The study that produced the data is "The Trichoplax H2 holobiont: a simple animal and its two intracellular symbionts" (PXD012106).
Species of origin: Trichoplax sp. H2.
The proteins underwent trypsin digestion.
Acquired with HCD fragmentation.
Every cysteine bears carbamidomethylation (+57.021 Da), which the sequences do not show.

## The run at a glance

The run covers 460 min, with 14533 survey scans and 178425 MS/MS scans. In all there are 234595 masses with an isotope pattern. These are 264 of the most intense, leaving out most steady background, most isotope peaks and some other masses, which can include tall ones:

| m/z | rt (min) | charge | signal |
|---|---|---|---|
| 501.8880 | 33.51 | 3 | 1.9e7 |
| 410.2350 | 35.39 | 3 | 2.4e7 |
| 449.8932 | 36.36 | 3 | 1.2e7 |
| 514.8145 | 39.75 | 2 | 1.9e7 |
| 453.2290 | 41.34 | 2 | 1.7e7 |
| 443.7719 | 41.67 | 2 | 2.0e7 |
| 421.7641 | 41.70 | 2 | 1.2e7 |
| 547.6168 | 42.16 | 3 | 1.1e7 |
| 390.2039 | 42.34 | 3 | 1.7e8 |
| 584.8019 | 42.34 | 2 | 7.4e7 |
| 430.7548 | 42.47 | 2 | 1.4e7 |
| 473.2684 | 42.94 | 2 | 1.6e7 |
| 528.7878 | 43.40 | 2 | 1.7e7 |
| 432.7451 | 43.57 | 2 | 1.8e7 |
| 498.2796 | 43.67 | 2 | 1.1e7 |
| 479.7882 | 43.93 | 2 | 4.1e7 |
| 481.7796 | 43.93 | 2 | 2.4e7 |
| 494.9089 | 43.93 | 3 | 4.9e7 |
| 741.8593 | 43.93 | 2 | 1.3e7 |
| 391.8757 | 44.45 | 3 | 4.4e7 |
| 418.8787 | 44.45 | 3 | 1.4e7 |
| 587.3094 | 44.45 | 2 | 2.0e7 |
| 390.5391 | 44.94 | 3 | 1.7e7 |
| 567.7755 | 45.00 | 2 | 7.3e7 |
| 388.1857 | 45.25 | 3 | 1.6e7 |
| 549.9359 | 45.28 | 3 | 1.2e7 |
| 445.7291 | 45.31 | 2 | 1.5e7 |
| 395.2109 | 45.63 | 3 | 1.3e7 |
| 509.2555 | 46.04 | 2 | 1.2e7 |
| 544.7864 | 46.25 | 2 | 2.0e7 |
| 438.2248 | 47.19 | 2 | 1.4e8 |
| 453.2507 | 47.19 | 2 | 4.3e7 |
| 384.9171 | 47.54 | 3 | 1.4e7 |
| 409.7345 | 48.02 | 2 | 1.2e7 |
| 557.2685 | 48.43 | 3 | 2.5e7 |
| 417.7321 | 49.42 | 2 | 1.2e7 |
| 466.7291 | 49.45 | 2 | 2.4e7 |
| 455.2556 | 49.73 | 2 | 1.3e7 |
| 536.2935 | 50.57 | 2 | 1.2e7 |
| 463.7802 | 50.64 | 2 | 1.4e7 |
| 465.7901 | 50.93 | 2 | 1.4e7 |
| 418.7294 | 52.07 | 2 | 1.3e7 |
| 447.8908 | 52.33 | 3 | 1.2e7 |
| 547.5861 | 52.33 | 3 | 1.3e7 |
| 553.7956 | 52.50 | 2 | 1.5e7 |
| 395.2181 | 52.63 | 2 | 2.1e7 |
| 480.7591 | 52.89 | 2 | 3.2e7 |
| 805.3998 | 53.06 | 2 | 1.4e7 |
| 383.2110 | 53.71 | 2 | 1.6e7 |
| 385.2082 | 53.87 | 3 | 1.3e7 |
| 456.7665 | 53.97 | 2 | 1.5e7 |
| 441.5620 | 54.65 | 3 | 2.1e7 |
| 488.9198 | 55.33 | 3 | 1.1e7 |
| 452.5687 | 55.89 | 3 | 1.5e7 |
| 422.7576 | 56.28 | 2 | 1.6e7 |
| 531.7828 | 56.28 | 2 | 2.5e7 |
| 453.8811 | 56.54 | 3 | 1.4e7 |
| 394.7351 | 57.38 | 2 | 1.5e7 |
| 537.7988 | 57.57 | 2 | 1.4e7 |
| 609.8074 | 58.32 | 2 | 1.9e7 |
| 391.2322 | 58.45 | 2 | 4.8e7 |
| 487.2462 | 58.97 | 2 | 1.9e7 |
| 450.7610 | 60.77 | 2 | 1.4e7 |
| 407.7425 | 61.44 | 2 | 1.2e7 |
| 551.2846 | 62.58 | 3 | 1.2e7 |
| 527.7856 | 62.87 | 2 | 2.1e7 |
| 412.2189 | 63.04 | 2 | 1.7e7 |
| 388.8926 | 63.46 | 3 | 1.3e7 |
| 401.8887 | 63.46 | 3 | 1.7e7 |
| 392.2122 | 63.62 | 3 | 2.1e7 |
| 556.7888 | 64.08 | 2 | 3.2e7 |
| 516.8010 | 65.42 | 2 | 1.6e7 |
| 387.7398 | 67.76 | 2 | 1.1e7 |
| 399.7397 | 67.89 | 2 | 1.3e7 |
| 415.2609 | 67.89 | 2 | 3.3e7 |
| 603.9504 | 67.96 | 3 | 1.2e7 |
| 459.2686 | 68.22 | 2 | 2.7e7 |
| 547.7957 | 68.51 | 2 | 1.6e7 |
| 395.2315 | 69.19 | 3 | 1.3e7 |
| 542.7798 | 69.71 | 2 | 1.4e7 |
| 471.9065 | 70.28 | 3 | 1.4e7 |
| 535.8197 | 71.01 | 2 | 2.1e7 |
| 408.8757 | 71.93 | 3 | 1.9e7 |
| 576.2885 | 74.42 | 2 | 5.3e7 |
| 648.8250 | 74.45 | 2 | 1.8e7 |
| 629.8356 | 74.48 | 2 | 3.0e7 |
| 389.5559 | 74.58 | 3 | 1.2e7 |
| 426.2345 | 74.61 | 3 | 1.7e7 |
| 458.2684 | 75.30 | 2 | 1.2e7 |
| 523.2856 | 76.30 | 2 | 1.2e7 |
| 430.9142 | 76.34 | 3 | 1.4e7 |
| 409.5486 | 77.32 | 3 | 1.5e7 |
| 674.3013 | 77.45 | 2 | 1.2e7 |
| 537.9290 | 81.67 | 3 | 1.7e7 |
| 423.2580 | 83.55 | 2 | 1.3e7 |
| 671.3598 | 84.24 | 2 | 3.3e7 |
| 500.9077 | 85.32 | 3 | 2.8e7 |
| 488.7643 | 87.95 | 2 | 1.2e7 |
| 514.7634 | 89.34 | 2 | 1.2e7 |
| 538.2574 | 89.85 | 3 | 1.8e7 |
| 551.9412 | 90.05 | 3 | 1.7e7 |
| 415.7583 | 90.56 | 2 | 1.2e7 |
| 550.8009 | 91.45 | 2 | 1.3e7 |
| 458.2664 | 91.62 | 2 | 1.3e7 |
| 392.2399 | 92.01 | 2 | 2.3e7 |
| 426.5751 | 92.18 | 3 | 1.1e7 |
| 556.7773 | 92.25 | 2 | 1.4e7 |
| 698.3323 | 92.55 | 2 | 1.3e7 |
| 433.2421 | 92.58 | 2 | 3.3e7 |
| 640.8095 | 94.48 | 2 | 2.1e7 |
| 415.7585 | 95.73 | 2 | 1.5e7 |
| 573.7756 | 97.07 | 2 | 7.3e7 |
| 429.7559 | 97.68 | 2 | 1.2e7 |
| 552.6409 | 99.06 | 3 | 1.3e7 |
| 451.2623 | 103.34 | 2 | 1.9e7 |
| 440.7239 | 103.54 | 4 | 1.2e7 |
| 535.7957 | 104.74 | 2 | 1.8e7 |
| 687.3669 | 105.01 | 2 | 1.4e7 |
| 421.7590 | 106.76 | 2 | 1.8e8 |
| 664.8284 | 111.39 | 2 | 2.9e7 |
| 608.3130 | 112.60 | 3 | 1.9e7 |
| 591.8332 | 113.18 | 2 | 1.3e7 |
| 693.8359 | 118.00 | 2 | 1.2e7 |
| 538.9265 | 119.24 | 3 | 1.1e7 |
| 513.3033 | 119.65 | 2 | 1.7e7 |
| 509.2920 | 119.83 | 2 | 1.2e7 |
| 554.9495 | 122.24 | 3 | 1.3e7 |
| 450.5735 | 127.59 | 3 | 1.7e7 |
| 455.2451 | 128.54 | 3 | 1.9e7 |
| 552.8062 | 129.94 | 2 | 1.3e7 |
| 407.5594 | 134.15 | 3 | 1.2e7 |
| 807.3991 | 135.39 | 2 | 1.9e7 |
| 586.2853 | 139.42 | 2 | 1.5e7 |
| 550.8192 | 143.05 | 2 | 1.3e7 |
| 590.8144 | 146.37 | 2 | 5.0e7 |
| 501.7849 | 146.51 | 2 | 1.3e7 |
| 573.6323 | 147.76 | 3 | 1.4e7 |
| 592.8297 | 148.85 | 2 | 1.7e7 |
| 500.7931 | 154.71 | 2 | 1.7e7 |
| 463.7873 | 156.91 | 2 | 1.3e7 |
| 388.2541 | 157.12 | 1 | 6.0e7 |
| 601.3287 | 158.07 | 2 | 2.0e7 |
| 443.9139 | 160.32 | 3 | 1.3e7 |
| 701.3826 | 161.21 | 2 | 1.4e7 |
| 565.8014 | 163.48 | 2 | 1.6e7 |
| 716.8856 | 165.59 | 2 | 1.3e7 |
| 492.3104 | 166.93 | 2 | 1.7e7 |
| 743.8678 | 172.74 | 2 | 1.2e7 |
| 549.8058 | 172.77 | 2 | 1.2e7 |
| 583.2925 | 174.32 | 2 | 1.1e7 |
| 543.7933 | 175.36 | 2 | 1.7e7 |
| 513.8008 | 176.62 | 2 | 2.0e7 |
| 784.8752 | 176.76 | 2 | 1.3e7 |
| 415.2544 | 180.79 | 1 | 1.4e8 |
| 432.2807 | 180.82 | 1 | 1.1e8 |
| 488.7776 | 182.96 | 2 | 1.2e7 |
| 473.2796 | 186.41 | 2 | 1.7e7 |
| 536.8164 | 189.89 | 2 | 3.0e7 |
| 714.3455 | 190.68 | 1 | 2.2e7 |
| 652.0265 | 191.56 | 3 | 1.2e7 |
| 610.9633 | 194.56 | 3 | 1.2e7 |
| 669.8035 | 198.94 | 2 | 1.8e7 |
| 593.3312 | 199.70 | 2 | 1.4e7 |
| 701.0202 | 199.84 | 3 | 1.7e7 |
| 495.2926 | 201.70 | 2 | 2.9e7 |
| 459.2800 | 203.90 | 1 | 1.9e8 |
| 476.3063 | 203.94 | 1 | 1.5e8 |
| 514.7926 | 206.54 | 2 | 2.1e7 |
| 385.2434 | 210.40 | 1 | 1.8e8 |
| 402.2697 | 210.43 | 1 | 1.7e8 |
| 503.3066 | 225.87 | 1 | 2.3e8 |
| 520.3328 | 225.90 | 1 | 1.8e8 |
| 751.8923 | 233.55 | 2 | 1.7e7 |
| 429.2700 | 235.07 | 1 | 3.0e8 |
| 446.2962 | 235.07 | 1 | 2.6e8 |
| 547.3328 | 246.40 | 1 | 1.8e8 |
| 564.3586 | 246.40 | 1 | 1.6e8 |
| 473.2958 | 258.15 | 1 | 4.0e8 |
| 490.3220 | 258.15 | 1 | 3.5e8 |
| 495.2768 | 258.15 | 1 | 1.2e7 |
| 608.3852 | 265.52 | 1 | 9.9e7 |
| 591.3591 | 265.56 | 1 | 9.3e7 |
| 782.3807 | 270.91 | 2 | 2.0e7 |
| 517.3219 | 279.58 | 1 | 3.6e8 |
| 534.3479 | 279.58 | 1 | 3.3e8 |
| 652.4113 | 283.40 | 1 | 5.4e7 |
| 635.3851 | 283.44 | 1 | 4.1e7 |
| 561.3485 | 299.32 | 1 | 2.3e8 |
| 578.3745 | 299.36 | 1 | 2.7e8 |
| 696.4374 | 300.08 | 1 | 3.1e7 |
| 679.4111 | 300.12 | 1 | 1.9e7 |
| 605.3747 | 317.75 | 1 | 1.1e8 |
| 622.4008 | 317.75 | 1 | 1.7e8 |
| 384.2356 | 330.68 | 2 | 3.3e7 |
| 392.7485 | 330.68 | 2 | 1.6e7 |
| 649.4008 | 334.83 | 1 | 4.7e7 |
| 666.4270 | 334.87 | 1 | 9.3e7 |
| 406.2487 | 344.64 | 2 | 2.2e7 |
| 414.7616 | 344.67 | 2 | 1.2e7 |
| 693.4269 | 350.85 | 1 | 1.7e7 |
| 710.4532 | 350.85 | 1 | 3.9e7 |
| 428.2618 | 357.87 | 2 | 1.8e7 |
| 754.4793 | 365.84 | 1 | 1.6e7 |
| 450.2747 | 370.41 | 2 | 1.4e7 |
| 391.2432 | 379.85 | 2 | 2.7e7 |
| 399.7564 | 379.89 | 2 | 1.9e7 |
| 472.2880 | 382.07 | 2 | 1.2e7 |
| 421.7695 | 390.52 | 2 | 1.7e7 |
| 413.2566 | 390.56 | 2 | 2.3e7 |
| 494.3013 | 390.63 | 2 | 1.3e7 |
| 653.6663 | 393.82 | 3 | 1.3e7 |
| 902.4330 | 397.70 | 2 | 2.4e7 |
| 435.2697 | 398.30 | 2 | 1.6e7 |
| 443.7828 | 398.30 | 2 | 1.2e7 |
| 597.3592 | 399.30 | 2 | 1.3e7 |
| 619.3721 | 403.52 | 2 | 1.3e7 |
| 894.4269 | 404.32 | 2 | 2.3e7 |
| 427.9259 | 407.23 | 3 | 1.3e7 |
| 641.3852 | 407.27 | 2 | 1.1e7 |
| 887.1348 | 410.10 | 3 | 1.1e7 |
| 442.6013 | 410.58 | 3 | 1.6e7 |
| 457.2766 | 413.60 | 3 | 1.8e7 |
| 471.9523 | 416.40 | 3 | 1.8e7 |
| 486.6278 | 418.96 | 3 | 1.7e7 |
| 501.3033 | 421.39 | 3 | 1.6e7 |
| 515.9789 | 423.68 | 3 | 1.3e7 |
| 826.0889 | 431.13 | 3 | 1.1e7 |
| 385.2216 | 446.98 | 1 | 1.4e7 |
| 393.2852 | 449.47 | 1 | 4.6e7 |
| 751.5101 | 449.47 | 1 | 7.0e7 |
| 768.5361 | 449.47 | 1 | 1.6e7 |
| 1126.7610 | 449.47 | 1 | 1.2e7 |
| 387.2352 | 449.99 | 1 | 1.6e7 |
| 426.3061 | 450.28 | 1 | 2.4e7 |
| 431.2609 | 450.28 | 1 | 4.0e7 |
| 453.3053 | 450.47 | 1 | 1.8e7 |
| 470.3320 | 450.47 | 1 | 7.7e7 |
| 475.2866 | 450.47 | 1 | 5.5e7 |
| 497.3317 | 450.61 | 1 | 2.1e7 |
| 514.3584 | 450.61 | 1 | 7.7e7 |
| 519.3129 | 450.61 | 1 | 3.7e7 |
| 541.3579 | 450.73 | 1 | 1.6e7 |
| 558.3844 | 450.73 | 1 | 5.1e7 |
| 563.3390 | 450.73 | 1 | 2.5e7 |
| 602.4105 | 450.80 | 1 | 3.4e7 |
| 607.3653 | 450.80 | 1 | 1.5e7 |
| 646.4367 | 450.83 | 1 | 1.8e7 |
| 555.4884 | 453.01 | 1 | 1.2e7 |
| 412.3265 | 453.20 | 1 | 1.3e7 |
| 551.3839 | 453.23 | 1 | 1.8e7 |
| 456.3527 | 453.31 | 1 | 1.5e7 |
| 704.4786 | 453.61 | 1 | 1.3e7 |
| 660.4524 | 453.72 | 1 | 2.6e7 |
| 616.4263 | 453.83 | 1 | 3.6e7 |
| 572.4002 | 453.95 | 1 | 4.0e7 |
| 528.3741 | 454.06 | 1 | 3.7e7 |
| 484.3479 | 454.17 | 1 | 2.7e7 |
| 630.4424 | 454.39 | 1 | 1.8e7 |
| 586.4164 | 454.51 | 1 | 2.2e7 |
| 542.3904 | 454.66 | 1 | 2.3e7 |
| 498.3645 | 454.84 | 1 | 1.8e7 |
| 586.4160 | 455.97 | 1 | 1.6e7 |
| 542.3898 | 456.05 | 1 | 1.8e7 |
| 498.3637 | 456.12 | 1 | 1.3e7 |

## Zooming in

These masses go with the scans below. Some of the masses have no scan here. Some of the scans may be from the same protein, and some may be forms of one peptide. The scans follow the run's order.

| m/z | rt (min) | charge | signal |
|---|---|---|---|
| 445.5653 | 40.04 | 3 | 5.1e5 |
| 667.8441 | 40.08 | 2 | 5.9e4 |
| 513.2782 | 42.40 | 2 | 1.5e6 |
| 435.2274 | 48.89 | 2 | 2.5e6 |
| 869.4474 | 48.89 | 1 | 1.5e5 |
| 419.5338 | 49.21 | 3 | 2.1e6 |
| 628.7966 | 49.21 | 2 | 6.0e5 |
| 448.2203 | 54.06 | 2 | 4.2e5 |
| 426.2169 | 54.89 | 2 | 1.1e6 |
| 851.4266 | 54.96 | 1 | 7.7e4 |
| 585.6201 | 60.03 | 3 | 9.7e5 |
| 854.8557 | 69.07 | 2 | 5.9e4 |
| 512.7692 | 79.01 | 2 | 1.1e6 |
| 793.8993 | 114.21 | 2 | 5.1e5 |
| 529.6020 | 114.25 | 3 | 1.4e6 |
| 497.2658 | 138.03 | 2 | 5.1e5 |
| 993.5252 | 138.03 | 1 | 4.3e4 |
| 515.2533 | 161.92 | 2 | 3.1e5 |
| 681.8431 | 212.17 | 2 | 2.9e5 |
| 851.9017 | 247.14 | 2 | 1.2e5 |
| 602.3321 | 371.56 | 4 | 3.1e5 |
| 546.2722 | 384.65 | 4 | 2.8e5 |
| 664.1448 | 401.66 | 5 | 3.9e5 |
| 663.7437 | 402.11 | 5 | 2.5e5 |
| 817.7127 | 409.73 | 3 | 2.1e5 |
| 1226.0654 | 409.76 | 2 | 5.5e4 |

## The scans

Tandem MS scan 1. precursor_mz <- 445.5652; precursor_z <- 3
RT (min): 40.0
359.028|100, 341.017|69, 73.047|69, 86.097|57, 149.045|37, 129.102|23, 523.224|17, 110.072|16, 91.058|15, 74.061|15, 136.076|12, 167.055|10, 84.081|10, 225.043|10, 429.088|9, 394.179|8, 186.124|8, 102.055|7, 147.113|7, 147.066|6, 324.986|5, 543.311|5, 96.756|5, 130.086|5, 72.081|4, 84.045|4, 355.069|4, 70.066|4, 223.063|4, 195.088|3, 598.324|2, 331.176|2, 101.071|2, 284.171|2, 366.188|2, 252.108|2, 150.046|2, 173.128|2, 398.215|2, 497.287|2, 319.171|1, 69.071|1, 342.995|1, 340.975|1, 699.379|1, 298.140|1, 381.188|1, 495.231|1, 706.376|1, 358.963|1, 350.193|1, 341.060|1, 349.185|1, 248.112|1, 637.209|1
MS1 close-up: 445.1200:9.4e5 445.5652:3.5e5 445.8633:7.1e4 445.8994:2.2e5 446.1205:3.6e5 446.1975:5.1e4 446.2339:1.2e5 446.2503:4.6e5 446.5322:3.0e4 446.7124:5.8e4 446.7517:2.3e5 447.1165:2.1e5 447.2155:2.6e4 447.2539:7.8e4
What it could be:
#1 HGAGAEITTVNHK (99%)
Protein: 1-phosphatidylinositol-5-phosphate 4-kinase (TRIADDRAFT_22804, B3RQQ3, Trichoplax adhaerens)
Ion assignments: {"immonium L/I": 86.10, "y1-H2O": 129.10, "b6": 523.22, "immonium H": 110.07, "y1^2+": 74.06, "immonium K-NH3": 84.08, "b5": 394.18, "immonium E": 102.06, "y1": 147.11, "y1-NH3": 130.09, "immonium V": 72.08, "immonium E-H2O": 84.05, "b2": 195.09, "y5": 598.32, "y2": 284.17, "a5": 366.19, "y3": 398.22, "y4": 497.29, "y6": 699.38, "y3-NH3": 381.19, "a6": 495.23, "y6^2+": 350.19, "b3-H2O": 248.11}

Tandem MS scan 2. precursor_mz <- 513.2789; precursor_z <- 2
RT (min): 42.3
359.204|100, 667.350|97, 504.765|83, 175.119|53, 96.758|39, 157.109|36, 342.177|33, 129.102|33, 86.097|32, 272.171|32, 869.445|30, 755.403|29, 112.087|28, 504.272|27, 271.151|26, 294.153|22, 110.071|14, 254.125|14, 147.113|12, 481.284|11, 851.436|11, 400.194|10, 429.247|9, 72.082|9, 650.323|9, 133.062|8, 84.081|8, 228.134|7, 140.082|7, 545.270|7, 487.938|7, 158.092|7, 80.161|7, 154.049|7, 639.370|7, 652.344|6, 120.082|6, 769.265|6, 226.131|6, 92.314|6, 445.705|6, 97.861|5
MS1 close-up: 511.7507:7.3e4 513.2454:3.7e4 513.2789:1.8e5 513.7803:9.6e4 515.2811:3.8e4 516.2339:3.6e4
What it could be:
#1 RNPIGEPSR (99%)
Protein: enoyl-CoA hydratase (TRIADDRAFT_58079, B3S2M5, Trichoplax adhaerens)
Ion assignments: {"y3": 359.20, "b6": 667.35, "precursor-NH3^2+": 504.77, "y1": 175.12, "y1-H2O": 157.11, "y3-NH3": 342.18, "immonium L/I": 86.10, "y8": 869.45, "y7": 755.40, "immonium R-NH3": 112.09, "precursor-H2O^2+": 504.27, "b2": 271.15, "b2-NH3": 254.13, "b4": 481.28, "b8": 851.44, "b6-NH3": 650.32, "y5": 545.27, "y1-NH3": 158.09}

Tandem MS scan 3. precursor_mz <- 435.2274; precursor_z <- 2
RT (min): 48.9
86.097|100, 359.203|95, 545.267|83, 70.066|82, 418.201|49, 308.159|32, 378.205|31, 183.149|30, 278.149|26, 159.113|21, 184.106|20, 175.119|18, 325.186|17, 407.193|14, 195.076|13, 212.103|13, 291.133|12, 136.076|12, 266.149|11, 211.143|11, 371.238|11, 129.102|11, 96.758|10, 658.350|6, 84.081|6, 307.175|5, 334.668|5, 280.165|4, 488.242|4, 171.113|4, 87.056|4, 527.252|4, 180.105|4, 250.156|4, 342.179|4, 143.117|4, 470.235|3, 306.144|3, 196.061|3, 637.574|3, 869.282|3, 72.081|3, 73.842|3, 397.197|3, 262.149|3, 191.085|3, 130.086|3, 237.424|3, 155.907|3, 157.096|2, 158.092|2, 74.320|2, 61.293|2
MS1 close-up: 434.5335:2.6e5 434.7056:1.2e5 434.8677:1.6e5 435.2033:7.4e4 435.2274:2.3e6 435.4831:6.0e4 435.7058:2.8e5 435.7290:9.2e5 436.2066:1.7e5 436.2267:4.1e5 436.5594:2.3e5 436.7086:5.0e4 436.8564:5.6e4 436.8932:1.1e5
Compared with scan 2, this peptide measures about 156.10 Da lighter. Recurring here: scan 2's y1, y3 and y5. Moved by the same mass: scan 2's b4 to 325.19 (b3 here).
What it could be:
#1 NPIGEPSR (99%)
Protein: enoyl-CoA hydratase (TRIADDRAFT_58079, B3S2M5, Trichoplax adhaerens)
Ion assignments: {"immonium L/I": 86.10, "y3": 359.20, "y5": 545.27, "immonium P": 70.07, "b3-NH3": 308.16, "y7^2+": 378.21, "internal PI-CO": 183.15, "a2": 184.11, "y1": 175.12, "b3": 325.19, "b2-NH3": 195.08, "b2": 212.10, "internal PI": 211.14, "y6": 658.35, "b3-H2O": 307.18, "y4": 488.24, "internal IG": 171.11, "a1": 87.06, "y5-H2O": 527.25, "y3-NH3": 342.18, "internal IG-CO": 143.12, "y4-H2O": 470.24, "y2": 262.15, "y1-NH3": 158.09}

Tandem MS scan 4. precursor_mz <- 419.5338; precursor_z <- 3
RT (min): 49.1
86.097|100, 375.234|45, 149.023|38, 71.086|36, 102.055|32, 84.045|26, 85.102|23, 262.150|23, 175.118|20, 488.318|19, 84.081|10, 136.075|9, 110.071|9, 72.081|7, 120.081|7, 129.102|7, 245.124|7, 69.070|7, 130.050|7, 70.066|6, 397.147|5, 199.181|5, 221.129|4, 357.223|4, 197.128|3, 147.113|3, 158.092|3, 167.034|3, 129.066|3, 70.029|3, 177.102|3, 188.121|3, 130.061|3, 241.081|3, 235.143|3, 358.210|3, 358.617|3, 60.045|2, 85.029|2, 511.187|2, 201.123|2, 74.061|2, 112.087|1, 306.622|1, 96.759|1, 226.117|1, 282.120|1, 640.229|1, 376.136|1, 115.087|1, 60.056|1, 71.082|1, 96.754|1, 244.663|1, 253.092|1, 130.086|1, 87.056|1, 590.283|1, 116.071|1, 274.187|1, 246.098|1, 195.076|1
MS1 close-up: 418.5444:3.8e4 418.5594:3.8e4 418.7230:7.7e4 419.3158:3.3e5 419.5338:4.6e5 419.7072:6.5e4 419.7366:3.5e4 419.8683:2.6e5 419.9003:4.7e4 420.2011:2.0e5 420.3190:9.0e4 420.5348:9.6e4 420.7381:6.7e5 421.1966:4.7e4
What it could be:
#1 GSHDNEEIISR (99%)
Protein: enoyl-CoA hydratase (TRIADDRAFT_58079, B3S2M5, Trichoplax adhaerens)
Ion assignments: {"immonium L/I": 86.10, "y3": 375.23, "immonium E": 102.06, "immonium E-H2O": 84.05, "y2": 262.15, "y1": 175.12, "y4": 488.32, "immonium H": 110.07, "y2-NH3": 245.12, "b4": 397.15, "y3-H2O": 357.22, "y1-NH3": 158.09, "y3^2+": 188.12, "y3-NH3": 358.21, "immonium S": 60.05, "b5": 511.19, "internal IS": 201.12, "immonium R-NH3": 112.09, "b3": 282.12, "b6": 640.23, "b7-H2O^2+": 376.14, "y4^2+": 244.66, "internal HD": 253.09, "immonium N": 87.06}

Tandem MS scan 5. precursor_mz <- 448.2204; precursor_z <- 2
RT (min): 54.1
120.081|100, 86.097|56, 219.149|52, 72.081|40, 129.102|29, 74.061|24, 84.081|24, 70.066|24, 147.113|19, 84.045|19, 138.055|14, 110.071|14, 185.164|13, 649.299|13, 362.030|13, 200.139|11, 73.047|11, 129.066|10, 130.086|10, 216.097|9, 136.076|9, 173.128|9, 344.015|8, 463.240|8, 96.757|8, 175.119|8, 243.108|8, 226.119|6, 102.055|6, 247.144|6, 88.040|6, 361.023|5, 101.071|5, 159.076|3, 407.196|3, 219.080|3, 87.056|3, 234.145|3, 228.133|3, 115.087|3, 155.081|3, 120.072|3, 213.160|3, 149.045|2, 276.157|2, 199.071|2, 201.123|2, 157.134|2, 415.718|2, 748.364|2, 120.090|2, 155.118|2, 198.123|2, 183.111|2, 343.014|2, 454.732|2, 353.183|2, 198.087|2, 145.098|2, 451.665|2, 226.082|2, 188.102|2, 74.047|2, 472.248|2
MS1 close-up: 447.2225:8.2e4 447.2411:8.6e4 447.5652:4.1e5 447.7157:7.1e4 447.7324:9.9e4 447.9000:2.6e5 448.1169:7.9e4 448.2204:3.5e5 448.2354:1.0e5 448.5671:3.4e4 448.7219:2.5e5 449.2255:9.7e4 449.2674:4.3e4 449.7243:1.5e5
What it could be:
#1 FVNQMEK (95%)
Protein: enoyl-CoA hydratase (TRIADDRAFT_58079, B3S2M5, Trichoplax adhaerens)
Ion assignments: {"immonium F": 120.08, "a2": 219.15, "immonium V": 72.08, "y1-H2O": 129.10, "immonium K-NH3": 84.08, "y1": 147.11, "immonium E-H2O": 84.05, "y5": 649.30, "y1-NH3": 130.09, "immonium E": 102.06, "b2": 247.14, "immonium Q": 101.07, "y3": 407.20, "immonium N": 87.06, "y2": 276.16, "y6": 748.36}

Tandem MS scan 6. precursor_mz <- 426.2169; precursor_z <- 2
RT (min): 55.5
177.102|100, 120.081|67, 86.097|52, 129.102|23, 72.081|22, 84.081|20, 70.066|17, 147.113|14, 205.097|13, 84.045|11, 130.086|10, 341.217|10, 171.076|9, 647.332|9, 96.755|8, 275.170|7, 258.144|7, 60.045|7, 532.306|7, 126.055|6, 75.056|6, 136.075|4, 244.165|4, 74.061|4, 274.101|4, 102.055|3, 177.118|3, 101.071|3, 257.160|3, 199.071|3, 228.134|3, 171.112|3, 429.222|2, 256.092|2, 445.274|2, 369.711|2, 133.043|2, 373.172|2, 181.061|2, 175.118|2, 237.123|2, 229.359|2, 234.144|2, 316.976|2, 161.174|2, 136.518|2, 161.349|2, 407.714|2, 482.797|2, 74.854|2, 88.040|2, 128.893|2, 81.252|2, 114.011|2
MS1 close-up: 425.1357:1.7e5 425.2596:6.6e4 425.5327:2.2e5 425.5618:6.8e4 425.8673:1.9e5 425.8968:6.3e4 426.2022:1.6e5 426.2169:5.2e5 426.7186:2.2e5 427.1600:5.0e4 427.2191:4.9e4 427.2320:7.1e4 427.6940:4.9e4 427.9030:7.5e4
What it could be:
#1 GFDSAVQK (99%)
Protein: enoyl-CoA hydratase (TRIADDRAFT_58079, B3S2M5, Trichoplax adhaerens)
Ion assignments: {"a2": 177.10, "immonium F": 120.08, "y1-H2O": 129.10, "immonium V": 72.08, "immonium K-NH3": 84.08, "y1": 147.11, "b2": 205.10, "immonium Q-NH3": 84.05, "y1-NH3": 130.09, "y6": 647.33, "y2": 275.17, "y2-NH3": 258.14, "immonium S": 60.05, "y5": 532.31, "internal DSA": 274.10, "immonium Q": 101.07, "y2-H2O": 257.16, "internal VQ": 228.13, "internal AV": 171.11, "internal DSA-H2O": 256.09, "y4": 445.27, "internal DSAV": 373.17, "immonium D": 88.04}

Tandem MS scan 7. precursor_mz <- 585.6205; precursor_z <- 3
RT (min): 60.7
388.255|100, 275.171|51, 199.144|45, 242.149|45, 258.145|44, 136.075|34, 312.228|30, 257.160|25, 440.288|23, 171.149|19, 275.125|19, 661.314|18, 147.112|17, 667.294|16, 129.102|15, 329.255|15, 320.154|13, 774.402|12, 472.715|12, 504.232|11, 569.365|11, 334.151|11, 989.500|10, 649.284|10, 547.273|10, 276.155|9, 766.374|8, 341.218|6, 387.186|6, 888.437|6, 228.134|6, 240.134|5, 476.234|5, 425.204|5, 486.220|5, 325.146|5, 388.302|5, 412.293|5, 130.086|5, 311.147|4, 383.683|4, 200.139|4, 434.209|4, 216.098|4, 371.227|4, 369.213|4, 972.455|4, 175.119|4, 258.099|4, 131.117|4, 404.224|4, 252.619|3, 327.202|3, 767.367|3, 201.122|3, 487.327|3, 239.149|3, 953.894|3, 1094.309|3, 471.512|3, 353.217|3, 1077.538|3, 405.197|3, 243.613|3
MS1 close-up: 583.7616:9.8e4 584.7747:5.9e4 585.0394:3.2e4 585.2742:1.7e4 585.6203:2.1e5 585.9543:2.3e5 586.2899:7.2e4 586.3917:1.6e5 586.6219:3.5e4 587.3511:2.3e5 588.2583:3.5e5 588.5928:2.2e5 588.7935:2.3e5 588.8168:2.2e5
What it could be:
#1 HHQTYVTNLNAAEEK (99%)
Protein: Superoxide dismutase (TRIADDRAFT_21084, B3RPN1, Trichoplax adhaerens)
Ion assignments: {"y2-H2O": 258.15, "immonium Y": 136.08, "b2": 275.13, "y6": 661.31, "y1": 147.11, "b5": 667.29, "y1-H2O": 129.10, "y7": 774.40, "b4": 504.23, "b5^2+": 334.15, "b5-H2O": 649.28, "y5": 547.27, "y2": 276.16, "y3-H2O": 387.19, "y8": 888.44, "y4": 476.23, "b7-H2O^2+": 425.20, "b4-H2O": 486.22, "b5-H2O^2+": 325.15, "y1-NH3": 130.09, "b6^2+": 383.68, "b7^2+": 434.21, "y9-NH3": 972.46, "b4^2+": 252.62, "y3": 405.20, "b4-H2O^2+": 243.61}

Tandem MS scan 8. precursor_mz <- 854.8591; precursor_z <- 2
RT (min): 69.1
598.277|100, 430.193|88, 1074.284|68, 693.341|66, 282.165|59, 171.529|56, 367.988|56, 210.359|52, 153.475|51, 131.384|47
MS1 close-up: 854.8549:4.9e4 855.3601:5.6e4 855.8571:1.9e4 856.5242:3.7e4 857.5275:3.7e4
What it could be:
#1 EGCNAACYGKPAPNEA (60%)
Protein: Polysaccharide biosynthesis domain-containing protein (TRIADDRAFT_58731, B3S3I3, Trichoplax adhaerens), if the peptide is right
Ion assignments: {"y6": 598.28, "y4": 430.19}

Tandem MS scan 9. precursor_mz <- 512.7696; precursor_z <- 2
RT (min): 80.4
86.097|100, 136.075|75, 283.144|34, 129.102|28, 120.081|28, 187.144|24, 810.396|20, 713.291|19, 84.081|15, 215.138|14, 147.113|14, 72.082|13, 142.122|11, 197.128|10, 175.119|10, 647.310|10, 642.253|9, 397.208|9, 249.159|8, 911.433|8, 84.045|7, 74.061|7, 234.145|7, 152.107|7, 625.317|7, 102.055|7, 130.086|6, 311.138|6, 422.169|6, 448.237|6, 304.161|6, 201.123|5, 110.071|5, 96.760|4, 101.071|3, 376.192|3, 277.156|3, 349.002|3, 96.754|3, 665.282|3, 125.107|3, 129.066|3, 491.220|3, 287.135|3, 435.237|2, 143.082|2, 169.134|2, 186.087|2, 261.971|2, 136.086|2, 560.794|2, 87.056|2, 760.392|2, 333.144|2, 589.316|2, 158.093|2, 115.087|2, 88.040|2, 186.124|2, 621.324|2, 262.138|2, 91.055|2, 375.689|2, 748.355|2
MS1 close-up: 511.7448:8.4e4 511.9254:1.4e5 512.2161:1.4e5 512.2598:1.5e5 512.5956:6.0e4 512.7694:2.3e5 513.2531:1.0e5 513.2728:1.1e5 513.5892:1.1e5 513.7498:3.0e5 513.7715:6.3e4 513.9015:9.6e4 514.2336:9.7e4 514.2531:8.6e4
What it could be:
#1 LTGQLDYSK (99%)
Protein: enoyl-CoA hydratase (TRIADDRAFT_58079, B3S2M5, Trichoplax adhaerens)
Ion assignments: {"immonium L/I": 86.10, "immonium Y": 136.08, "y1-H2O": 129.10, "a2": 187.14, "y7": 810.40, "immonium K-NH3": 84.08, "b2": 215.14, "y1": 147.11, "b2-H2O": 197.13, "y3": 397.21, "y8": 911.43, "immonium Q-NH3": 84.05, "immonium T": 74.06, "y2": 234.15, "y5": 625.32, "y1-NH3": 130.09, "y5-H2O^2+": 304.16, "immonium Q": 101.07, "internal TGQ": 287.14, "internal GQ": 186.09, "internal GQ-CO": 158.09, "immonium D": 88.04}

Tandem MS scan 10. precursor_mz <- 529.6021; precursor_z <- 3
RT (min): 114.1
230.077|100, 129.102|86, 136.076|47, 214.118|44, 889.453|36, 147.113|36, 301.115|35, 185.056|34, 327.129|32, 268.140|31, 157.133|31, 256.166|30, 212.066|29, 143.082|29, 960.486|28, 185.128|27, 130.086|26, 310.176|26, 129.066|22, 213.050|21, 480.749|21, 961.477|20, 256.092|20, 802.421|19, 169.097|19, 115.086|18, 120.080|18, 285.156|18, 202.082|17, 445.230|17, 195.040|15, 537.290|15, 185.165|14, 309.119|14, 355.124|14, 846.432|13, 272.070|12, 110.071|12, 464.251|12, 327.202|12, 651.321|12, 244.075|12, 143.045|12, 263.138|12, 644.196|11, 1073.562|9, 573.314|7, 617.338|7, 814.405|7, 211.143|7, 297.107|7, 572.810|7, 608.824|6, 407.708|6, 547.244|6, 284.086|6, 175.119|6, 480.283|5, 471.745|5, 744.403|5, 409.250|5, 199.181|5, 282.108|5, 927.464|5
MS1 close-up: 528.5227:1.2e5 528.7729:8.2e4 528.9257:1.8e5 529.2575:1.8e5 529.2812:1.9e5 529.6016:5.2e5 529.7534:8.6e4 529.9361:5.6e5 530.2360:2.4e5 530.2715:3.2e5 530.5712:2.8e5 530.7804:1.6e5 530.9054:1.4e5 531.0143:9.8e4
What it could be:
#1 DNAAAALASGQHAVYK (99%)
Protein: enoyl-CoA hydratase (TRIADDRAFT_58079, B3S2M5, Trichoplax adhaerens)
Ion assignments: {"b2": 230.08, "y1-H2O": 129.10, "immonium Y": 136.08, "internal AAA": 214.12, "y8": 889.45, "y1": 147.11, "b3": 301.12, "internal AL-CO": 157.13, "internal AAL": 256.17, "b2-H2O": 212.07, "internal AA": 143.08, "y9": 960.49, "internal AL": 185.13, "y1-NH3": 130.09, "y2": 310.18, "b2-NH3": 213.05, "y9^2+": 480.75, "y7": 802.42, "internal AA-CO": 115.09, "internal AAAA": 285.16, "a2": 202.08, "y8^2+": 445.23, "y10^2+": 537.29, "b4-NH3": 355.12, "immonium H": 110.07, "internal AAAL": 327.20, "internal VY": 263.14, "y11^2+ 13C": 573.31, "y5": 617.34, "y11^2+": 572.81, "b3-NH3": 284.09, "y4": 480.28, "y9-H2O^2+": 471.75}

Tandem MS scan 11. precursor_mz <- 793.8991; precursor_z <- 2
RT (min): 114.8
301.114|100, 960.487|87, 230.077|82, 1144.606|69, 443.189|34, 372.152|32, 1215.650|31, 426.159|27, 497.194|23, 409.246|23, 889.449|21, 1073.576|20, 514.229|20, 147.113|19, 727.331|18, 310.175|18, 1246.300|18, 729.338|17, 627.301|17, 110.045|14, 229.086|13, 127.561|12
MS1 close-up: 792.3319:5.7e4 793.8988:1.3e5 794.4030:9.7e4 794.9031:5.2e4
The same neutral mass as scan 10, at another charge. The peaks in common include scan 10's b2, b3, y1, y2, y8 and y9.
What it could be:
#1 DNAAAALASGQHAVYK (99%)
Protein: enoyl-CoA hydratase (TRIADDRAFT_58079, B3S2M5, Trichoplax adhaerens)
Ion assignments: {"b3": 301.11, "y9": 960.49, "b2": 230.08, "y11": 1144.61, "b5": 443.19, "b4": 372.15, "y12": 1215.65, "b5-NH3": 426.16, "b6-NH3": 497.19, "y3": 409.25, "y8": 889.45, "y10": 1073.58, "b6": 514.23, "y1": 147.11, "y2": 310.18, "b7": 627.30}

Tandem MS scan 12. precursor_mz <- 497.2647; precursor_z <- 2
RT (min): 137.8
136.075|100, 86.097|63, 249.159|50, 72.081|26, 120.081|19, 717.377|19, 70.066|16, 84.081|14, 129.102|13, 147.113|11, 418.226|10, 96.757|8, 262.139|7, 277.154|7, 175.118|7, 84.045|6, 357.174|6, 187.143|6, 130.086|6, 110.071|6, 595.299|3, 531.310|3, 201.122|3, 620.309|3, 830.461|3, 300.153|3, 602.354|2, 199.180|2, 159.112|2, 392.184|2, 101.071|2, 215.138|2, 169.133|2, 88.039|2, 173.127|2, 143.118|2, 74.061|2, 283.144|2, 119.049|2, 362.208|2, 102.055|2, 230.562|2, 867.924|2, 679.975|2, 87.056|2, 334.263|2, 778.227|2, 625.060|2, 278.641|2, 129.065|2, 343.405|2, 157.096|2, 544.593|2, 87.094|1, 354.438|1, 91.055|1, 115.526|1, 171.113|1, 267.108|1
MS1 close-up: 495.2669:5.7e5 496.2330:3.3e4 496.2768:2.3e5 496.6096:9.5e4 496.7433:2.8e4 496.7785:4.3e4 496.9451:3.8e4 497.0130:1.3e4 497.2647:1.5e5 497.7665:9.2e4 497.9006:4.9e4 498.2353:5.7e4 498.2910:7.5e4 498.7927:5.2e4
What it could be:
#1 YLDAIGVDK (99%)
Protein: enoyl-CoA hydratase (TRIADDRAFT_58079, B3S2M5, Trichoplax adhaerens)
Ion assignments: {"immonium Y": 136.08, "immonium L/I": 86.10, "a2": 249.16, "immonium V": 72.08, "y7": 717.38, "immonium K-NH3": 84.08, "y1-H2O": 129.10, "y1": 147.11, "y4": 418.23, "y2": 262.14, "b2": 277.15, "internal DAIG": 357.17, "y1-NH3": 130.09, "y5": 531.31, "y8": 830.46, "internal LDA": 300.15, "y6": 602.35, "b3": 392.18, "immonium D": 88.04, "internal IG-CO": 143.12, "internal GV": 157.10, "internal IG": 171.11}

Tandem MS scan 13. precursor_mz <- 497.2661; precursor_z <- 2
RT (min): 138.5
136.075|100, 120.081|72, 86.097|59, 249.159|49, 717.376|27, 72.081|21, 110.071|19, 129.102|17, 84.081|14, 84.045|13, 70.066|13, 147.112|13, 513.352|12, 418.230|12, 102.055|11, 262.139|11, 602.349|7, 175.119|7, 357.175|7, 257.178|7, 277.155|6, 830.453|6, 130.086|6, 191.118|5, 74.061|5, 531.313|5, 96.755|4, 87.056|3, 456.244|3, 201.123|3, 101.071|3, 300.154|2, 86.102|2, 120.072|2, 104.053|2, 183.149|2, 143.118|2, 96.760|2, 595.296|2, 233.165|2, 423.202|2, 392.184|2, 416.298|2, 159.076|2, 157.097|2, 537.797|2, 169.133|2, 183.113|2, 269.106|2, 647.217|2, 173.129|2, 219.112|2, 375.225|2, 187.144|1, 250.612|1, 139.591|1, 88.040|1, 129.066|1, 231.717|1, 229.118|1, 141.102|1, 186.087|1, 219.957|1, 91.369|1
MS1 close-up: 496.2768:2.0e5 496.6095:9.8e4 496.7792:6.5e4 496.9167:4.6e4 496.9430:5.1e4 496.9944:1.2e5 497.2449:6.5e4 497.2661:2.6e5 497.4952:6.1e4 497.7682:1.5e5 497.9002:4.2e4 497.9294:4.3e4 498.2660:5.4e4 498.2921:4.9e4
The same precursor as scan 12. Recurring here: that scan's b3, y1, y2, y4, y5, y6, y7 and y8.
What it could be:
#1 YLDAIGVDK (99%)
Protein: enoyl-CoA hydratase (TRIADDRAFT_58079, B3S2M5, Trichoplax adhaerens)
Ion assignments: {"immonium Y": 136.08, "immonium L/I": 86.10, "a2": 249.16, "y7": 717.38, "immonium V": 72.08, "y1-H2O": 129.10, "immonium K-NH3": 84.08, "y1": 147.11, "y4": 418.23, "y2": 262.14, "y6": 602.35, "internal DAIG": 357.18, "b2": 277.16, "y8": 830.45, "y1-NH3": 130.09, "y5": 531.31, "internal LD-CO": 201.12, "internal LDA": 300.15, "b3": 392.18, "internal GV": 157.10, "immonium D": 88.04, "internal LD": 229.12}

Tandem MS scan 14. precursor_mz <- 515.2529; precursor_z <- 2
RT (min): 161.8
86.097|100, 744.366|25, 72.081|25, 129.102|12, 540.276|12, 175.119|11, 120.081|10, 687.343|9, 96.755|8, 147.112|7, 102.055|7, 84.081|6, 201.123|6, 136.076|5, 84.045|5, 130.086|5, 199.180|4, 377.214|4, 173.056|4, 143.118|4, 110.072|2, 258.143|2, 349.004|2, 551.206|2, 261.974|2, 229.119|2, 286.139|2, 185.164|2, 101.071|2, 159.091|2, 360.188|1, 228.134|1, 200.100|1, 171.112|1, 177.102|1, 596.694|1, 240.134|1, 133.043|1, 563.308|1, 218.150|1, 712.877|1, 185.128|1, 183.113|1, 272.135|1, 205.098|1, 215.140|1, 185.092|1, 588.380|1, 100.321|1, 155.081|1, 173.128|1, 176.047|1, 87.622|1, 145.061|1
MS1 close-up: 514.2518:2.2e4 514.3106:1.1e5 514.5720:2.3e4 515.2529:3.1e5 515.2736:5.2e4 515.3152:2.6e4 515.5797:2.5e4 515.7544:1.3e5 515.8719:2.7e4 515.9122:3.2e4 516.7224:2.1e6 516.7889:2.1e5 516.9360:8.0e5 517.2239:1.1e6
What it could be:
#1 DGLGFYTTR (99%)
Protein: enoyl-CoA hydratase (TRIADDRAFT_58079, B3S2M5, Trichoplax adhaerens)
Ion assignments: {"immonium L/I": 86.10, "y6": 744.37, "y4": 540.28, "y1": 175.12, "immonium F": 120.08, "y5": 687.34, "immonium Y": 136.08, "y3": 377.21, "b2": 173.06, "internal GL-CO": 143.12, "a3": 258.14, "b3": 286.14, "y3-NH3": 360.19, "internal GLG": 228.13, "internal GL": 171.11, "internal GF-CO": 177.10, "internal GF": 205.10, "a2": 145.06}

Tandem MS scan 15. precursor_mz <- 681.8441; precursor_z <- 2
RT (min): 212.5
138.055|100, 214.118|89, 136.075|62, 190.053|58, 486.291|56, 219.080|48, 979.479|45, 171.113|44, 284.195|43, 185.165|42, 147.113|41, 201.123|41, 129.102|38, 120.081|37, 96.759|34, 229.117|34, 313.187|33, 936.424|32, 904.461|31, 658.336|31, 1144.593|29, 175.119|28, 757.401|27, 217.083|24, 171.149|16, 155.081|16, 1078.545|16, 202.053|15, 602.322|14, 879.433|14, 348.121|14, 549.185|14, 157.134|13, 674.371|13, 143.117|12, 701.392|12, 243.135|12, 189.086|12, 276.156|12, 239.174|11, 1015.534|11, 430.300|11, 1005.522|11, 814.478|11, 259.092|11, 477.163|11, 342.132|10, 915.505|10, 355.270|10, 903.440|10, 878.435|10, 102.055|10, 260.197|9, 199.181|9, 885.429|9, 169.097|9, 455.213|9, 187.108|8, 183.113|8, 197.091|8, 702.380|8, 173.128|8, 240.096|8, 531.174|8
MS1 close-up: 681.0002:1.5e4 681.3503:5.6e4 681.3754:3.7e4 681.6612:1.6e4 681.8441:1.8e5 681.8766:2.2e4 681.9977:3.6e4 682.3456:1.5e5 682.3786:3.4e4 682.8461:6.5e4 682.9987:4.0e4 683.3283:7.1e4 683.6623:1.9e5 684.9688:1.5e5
What it could be:
#1 LDETFVGDPLEK (99%)
Protein: Cation-transporting ATPase (TRIADDRAFT_20897, B3RP74, Trichoplax adhaerens)
Ion assignments: {"y4": 486.29, "y1": 147.11, "a2": 201.12, "y1-H2O": 129.10, "immonium F": 120.08, "b2": 229.12, "y8": 904.46, "y6": 658.34, "y7": 757.40, "y2": 276.16, "y9": 1005.52, "immonium E": 102.06, "internal DPLE": 455.21}

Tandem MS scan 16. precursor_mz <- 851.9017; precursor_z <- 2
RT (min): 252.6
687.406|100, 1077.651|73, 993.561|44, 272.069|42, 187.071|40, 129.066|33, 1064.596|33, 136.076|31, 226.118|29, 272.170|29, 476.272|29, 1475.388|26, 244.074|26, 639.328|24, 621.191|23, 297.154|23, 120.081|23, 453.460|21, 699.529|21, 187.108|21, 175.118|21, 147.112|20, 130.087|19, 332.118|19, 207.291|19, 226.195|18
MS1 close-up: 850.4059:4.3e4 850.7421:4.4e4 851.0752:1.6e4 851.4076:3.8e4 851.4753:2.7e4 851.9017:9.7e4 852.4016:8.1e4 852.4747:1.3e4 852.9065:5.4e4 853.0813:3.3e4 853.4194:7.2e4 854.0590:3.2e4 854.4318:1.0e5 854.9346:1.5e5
What it could be: no peptide assigned

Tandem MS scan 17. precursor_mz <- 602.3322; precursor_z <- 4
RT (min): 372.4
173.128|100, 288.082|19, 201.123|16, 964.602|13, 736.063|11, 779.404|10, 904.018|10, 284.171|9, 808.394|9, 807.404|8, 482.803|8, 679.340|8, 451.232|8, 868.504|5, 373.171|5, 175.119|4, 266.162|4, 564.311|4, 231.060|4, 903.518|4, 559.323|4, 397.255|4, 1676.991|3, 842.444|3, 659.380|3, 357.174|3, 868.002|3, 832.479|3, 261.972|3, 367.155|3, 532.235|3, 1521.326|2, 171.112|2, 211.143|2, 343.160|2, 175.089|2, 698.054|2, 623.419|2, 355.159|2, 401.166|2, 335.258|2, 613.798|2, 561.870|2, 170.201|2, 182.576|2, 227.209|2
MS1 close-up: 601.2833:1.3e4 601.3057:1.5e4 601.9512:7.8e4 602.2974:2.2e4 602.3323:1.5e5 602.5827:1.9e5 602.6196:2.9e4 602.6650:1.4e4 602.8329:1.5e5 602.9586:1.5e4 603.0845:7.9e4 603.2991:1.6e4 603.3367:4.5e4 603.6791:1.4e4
What it could be: no reliable match

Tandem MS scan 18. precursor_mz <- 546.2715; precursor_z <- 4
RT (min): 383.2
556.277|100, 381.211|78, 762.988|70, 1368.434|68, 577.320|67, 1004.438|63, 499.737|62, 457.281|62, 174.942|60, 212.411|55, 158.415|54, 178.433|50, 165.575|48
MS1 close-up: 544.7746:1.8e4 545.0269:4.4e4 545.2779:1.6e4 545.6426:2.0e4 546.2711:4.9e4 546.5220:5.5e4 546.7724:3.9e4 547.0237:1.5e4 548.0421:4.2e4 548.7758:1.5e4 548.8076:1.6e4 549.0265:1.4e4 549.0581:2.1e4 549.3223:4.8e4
What it could be:
#1 EIHGERFEIAPMLYDYAK (60%)
Protein: enoyl-CoA hydratase (TRIADDRAFT_58079, B3S2M5, Trichoplax adhaerens), if the peptide is right
Ion assignments: {"b9^2+": 556.28, "y3": 381.21, "b8^2+": 499.74}

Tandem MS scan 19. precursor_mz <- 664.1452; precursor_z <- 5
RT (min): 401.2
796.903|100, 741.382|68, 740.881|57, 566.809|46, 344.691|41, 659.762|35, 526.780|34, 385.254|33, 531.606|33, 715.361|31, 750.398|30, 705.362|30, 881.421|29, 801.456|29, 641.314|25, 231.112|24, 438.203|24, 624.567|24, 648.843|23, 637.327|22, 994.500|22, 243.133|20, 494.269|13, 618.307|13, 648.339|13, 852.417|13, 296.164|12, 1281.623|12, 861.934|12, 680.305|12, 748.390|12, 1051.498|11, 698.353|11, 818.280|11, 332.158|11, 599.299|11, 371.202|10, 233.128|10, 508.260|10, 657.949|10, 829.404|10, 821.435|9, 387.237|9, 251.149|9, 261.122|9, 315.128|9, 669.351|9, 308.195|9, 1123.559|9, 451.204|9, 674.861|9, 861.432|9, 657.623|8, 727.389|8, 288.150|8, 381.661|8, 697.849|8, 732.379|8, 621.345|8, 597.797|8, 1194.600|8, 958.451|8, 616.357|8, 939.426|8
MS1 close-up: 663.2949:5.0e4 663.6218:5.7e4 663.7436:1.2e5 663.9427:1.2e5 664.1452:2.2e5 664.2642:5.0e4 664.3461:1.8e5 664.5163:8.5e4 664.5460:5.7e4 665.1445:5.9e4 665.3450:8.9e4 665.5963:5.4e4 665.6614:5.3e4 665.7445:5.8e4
What it could be:
#1 KHDLPPLPYAYNALEPTISAEIMELHHSK at M+2 (99%)
Protein: Superoxide dismutase (TRIADDRAFT_21084, B3RPN1, Trichoplax adhaerens)
Ion assignments: {"y14^2+": 796.90, "b13^2+ 13C": 741.38, "b13^2+": 740.88, "b10^2+": 566.81, "b6^2+": 344.69, "y14^3+": 531.61, "b12^2+": 705.36, "y7": 881.42, "b7": 801.46, "y11^2+": 641.31, "b11^2+ 13C": 648.84, "y8": 994.50, "internal LE": 243.13, "b4": 494.27, "b11^2+": 648.34, "y15-H2O^2+": 852.42, "b5^2+": 296.16, "y11": 1281.62, "b15^2+": 861.93, "internal PYAYNA": 680.31, "y12^2+ 13C": 698.35, "internal PYA": 332.16, "internal PTISAE": 599.30, "y3": 371.20, "internal PY-CO": 233.13, "y4": 508.26, "internal LH": 251.15, "internal PY": 261.12, "internal LPP": 308.20, "y9": 1123.56, "y15^2+": 861.43, "y12^2+": 697.85, "y6-H2O": 732.38, "y5": 621.35, "y10^2+": 597.80, "y10": 1194.60}

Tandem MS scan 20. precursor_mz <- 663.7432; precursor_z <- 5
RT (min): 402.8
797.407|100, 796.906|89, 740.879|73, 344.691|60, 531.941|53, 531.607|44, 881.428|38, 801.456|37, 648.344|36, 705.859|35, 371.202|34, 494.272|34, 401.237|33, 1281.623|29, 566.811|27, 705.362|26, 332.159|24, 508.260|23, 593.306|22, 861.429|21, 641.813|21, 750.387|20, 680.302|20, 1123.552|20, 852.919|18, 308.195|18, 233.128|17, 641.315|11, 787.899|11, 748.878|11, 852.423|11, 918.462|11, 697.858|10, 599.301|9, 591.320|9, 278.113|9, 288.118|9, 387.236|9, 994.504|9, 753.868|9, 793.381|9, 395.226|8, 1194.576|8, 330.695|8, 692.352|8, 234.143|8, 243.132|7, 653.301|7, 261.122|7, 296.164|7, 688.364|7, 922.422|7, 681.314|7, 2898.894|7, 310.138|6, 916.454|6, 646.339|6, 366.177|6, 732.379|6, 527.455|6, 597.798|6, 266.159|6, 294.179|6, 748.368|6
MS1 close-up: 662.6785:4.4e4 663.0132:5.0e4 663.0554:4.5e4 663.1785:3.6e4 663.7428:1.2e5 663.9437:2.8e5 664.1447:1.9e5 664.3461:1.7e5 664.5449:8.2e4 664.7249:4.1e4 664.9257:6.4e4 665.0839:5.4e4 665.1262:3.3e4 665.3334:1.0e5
What it could be:
#1 KHDLPPLPYAYNALEPTISAEIMELHHSK (99%)
Protein: Superoxide dismutase (TRIADDRAFT_21084, B3RPN1, Trichoplax adhaerens)
Ion assignments: {"y14^2+ 13C": 797.41, "y14^2+": 796.91, "b13^2+": 740.88, "b6^2+": 344.69, "y14^3+ 13C": 531.94, "y14^3+": 531.61, "y7": 881.43, "b7": 801.46, "b11^2+": 648.34, "b12^2+ 13C": 705.86, "y3": 371.20, "b4": 494.27, "b7^2+": 401.24, "y11": 1281.62, "b10^2+": 566.81, "b12^2+": 705.36, "internal PYA": 332.16, "y4": 508.26, "y15^2+": 861.43, "y6": 750.39, "internal PYAYNA": 680.30, "y9": 1123.55, "y15-NH3^2+": 852.92, "internal LPP": 308.20, "internal PY-CO": 233.13, "y11^2+": 641.32, "y14-H2O^2+": 787.90, "y15-H2O^2+": 852.42, "y12^2+": 697.86, "internal PTISAE": 599.30, "b5": 591.32, "internal YN": 278.11, "internal SAE": 288.12, "y8": 994.50, "y10": 1194.58, "y2": 234.14, "internal LE": 243.13, "internal PY": 261.12, "b5^2+": 296.16, "b6": 688.36, "internal HDL": 366.18, "y6-H2O": 732.38, "y10^2+": 597.80, "b2": 266.16, "y13^2+": 748.37}

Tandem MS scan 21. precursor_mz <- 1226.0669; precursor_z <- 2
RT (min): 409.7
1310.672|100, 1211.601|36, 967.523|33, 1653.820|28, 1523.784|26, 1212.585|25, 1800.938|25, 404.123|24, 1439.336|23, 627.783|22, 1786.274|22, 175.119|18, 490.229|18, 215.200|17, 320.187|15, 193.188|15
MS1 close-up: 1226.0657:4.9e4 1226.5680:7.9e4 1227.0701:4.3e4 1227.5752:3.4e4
What it could be:
#1 TFCNEFENVVEDFNFGTLIR (90%)
Protein: Polysaccharide biosynthesis domain-containing protein (TRIADDRAFT_58731, B3S3I3, Trichoplax adhaerens)
Ion assignments: {"y11": 1310.67, "y10": 1211.60, "y8": 967.52, "y13": 1523.78, "internal CNE": 404.12, "y1": 175.12, "internal FENV": 490.23}

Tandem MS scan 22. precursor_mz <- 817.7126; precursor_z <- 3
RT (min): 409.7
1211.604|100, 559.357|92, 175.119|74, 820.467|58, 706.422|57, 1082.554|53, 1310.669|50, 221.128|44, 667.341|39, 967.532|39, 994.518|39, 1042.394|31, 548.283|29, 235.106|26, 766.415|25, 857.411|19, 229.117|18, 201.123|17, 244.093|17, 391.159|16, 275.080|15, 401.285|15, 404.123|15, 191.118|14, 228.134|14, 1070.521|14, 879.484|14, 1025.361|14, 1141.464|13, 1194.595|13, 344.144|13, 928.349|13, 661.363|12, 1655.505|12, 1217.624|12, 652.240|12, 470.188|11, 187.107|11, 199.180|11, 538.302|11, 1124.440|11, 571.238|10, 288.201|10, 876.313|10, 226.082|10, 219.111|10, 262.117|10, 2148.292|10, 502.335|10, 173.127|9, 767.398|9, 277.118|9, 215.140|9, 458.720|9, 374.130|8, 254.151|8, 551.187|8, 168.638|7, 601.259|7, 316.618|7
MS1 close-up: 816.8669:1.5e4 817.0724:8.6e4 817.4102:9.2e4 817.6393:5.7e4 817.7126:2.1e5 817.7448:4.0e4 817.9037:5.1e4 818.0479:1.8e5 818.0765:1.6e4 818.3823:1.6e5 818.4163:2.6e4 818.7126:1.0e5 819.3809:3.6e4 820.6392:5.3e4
Same neutral mass as scan 21, at another charge and at about the same time. Shared peaks include that scan's y1, y8, y10 and y11.
What it could be:
#1 TFCNEFENVVEDFNFGTLIR (99%)
Protein: Polysaccharide biosynthesis domain-containing protein (TRIADDRAFT_58731, B3S3I3, Trichoplax adhaerens)
Ion assignments: {"y10": 1211.60, "y5": 559.36, "y1": 175.12, "y7": 820.47, "y6": 706.42, "y9": 1082.55, "y11": 1310.67, "a2": 221.13, "y8": 967.53, "b8": 1042.39, "internal VE": 229.12, "internal VE-CO": 201.12, "internal NE": 244.09, "internal NEF": 391.16, "internal CN": 275.08, "y3": 401.29, "internal CNE": 404.12, "b8-NH3": 1025.36, "b9": 1141.46, "internal VED": 344.14, "b7": 928.35, "b5": 652.24, "b9-NH3": 1124.44, "y2": 288.20, "internal NE-H2O": 226.08, "internal FN": 262.12, "y4": 502.34, "internal EF": 277.12, "internal TL": 215.14, "internal FCNE": 551.19}

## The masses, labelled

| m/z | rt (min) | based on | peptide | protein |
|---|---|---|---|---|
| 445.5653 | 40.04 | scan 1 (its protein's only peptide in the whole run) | HGAGAEITTVNHK | 1-phosphatidylinositol-5-phosphate 4-kinase (B3RQQ3) (rests on one peptide) |
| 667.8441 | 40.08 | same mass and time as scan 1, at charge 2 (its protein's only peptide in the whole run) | HGAGAEITTVNHK | 1-phosphatidylinositol-5-phosphate 4-kinase (B3RQQ3) (rests on one peptide) |
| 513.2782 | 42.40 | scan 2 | RNPIGEPSR | enoyl-CoA hydratase (B3S2M5) |
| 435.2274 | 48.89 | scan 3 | NPIGEPSR | enoyl-CoA hydratase (B3S2M5) |
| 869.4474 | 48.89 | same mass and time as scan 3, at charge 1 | NPIGEPSR | enoyl-CoA hydratase (B3S2M5) |
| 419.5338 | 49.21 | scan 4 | GSHDNEEIISR | enoyl-CoA hydratase (B3S2M5) |
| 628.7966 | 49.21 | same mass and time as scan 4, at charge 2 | GSHDNEEIISR | enoyl-CoA hydratase (B3S2M5) |
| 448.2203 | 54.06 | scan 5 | FVNQMEK | enoyl-CoA hydratase (B3S2M5) |
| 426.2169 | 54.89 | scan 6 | GFDSAVQK | enoyl-CoA hydratase (B3S2M5) |
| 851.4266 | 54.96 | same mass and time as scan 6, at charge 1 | GFDSAVQK | enoyl-CoA hydratase (B3S2M5) |
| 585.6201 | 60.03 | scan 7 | HHQTYVTNLNAAEEK | Superoxide dismutase (B3RPN1) |
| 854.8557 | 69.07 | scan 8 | EGCNAACYGKPAPNEA (uncertain) | Polysaccharide biosynthesis domain-containing protein (B3S3I3), if the peptide is right |
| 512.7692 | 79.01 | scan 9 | LTGQLDYSK | enoyl-CoA hydratase (B3S2M5) |
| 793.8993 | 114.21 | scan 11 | DNAAAALASGQHAVYK | enoyl-CoA hydratase (B3S2M5) |
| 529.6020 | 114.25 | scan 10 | DNAAAALASGQHAVYK | enoyl-CoA hydratase (B3S2M5) |
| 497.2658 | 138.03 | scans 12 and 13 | YLDAIGVDK | enoyl-CoA hydratase (B3S2M5) |
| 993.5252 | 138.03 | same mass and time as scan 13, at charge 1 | YLDAIGVDK | enoyl-CoA hydratase (B3S2M5) |
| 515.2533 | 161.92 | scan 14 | DGLGFYTTR | enoyl-CoA hydratase (B3S2M5) |
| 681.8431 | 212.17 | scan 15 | LDETFVGDPLEK | Cation-transporting ATPase (B3RP74) |
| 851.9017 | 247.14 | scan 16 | unassigned | - |
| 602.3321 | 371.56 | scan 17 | unassigned | - |
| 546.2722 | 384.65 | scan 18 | EIHGERFEIAPMLYDYAK (uncertain) | enoyl-CoA hydratase (B3S2M5), if the peptide is right |
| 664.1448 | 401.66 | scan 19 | KHDLPPLPYAYNALEPTISAEIMELHHSK at M+2 | Superoxide dismutase (B3RPN1) |
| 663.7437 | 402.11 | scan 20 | KHDLPPLPYAYNALEPTISAEIMELHHSK | Superoxide dismutase (B3RPN1) |
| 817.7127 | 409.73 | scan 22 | TFCNEFENVVEDFNFGTLIR | Polysaccharide biosynthesis domain-containing protein (B3S3I3) |
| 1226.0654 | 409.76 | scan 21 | TFCNEFENVVEDFNFGTLIR | Polysaccharide biosynthesis domain-containing protein (B3S3I3) |

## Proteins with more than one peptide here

- Scans 2, 3, 4, 5, 6, 9, 10, 11, 12, 13 and 14: 9 peptides of enoyl-CoA hydratase (TRIADDRAFT_58079, B3S2M5, Trichoplax adhaerens). These scans cover residues 323-331, 363-378, 401-409, 513-521, 542-549, 638-648 and 692-707 of its 737 residues. Scan 18 may belong here too.
- Scans 7, 19 and 20: 2 peptides of Superoxide dismutase (TRIADDRAFT_21084, B3RPN1, Trichoplax adhaerens). These scans cover residues 27-70 of its 224 residues.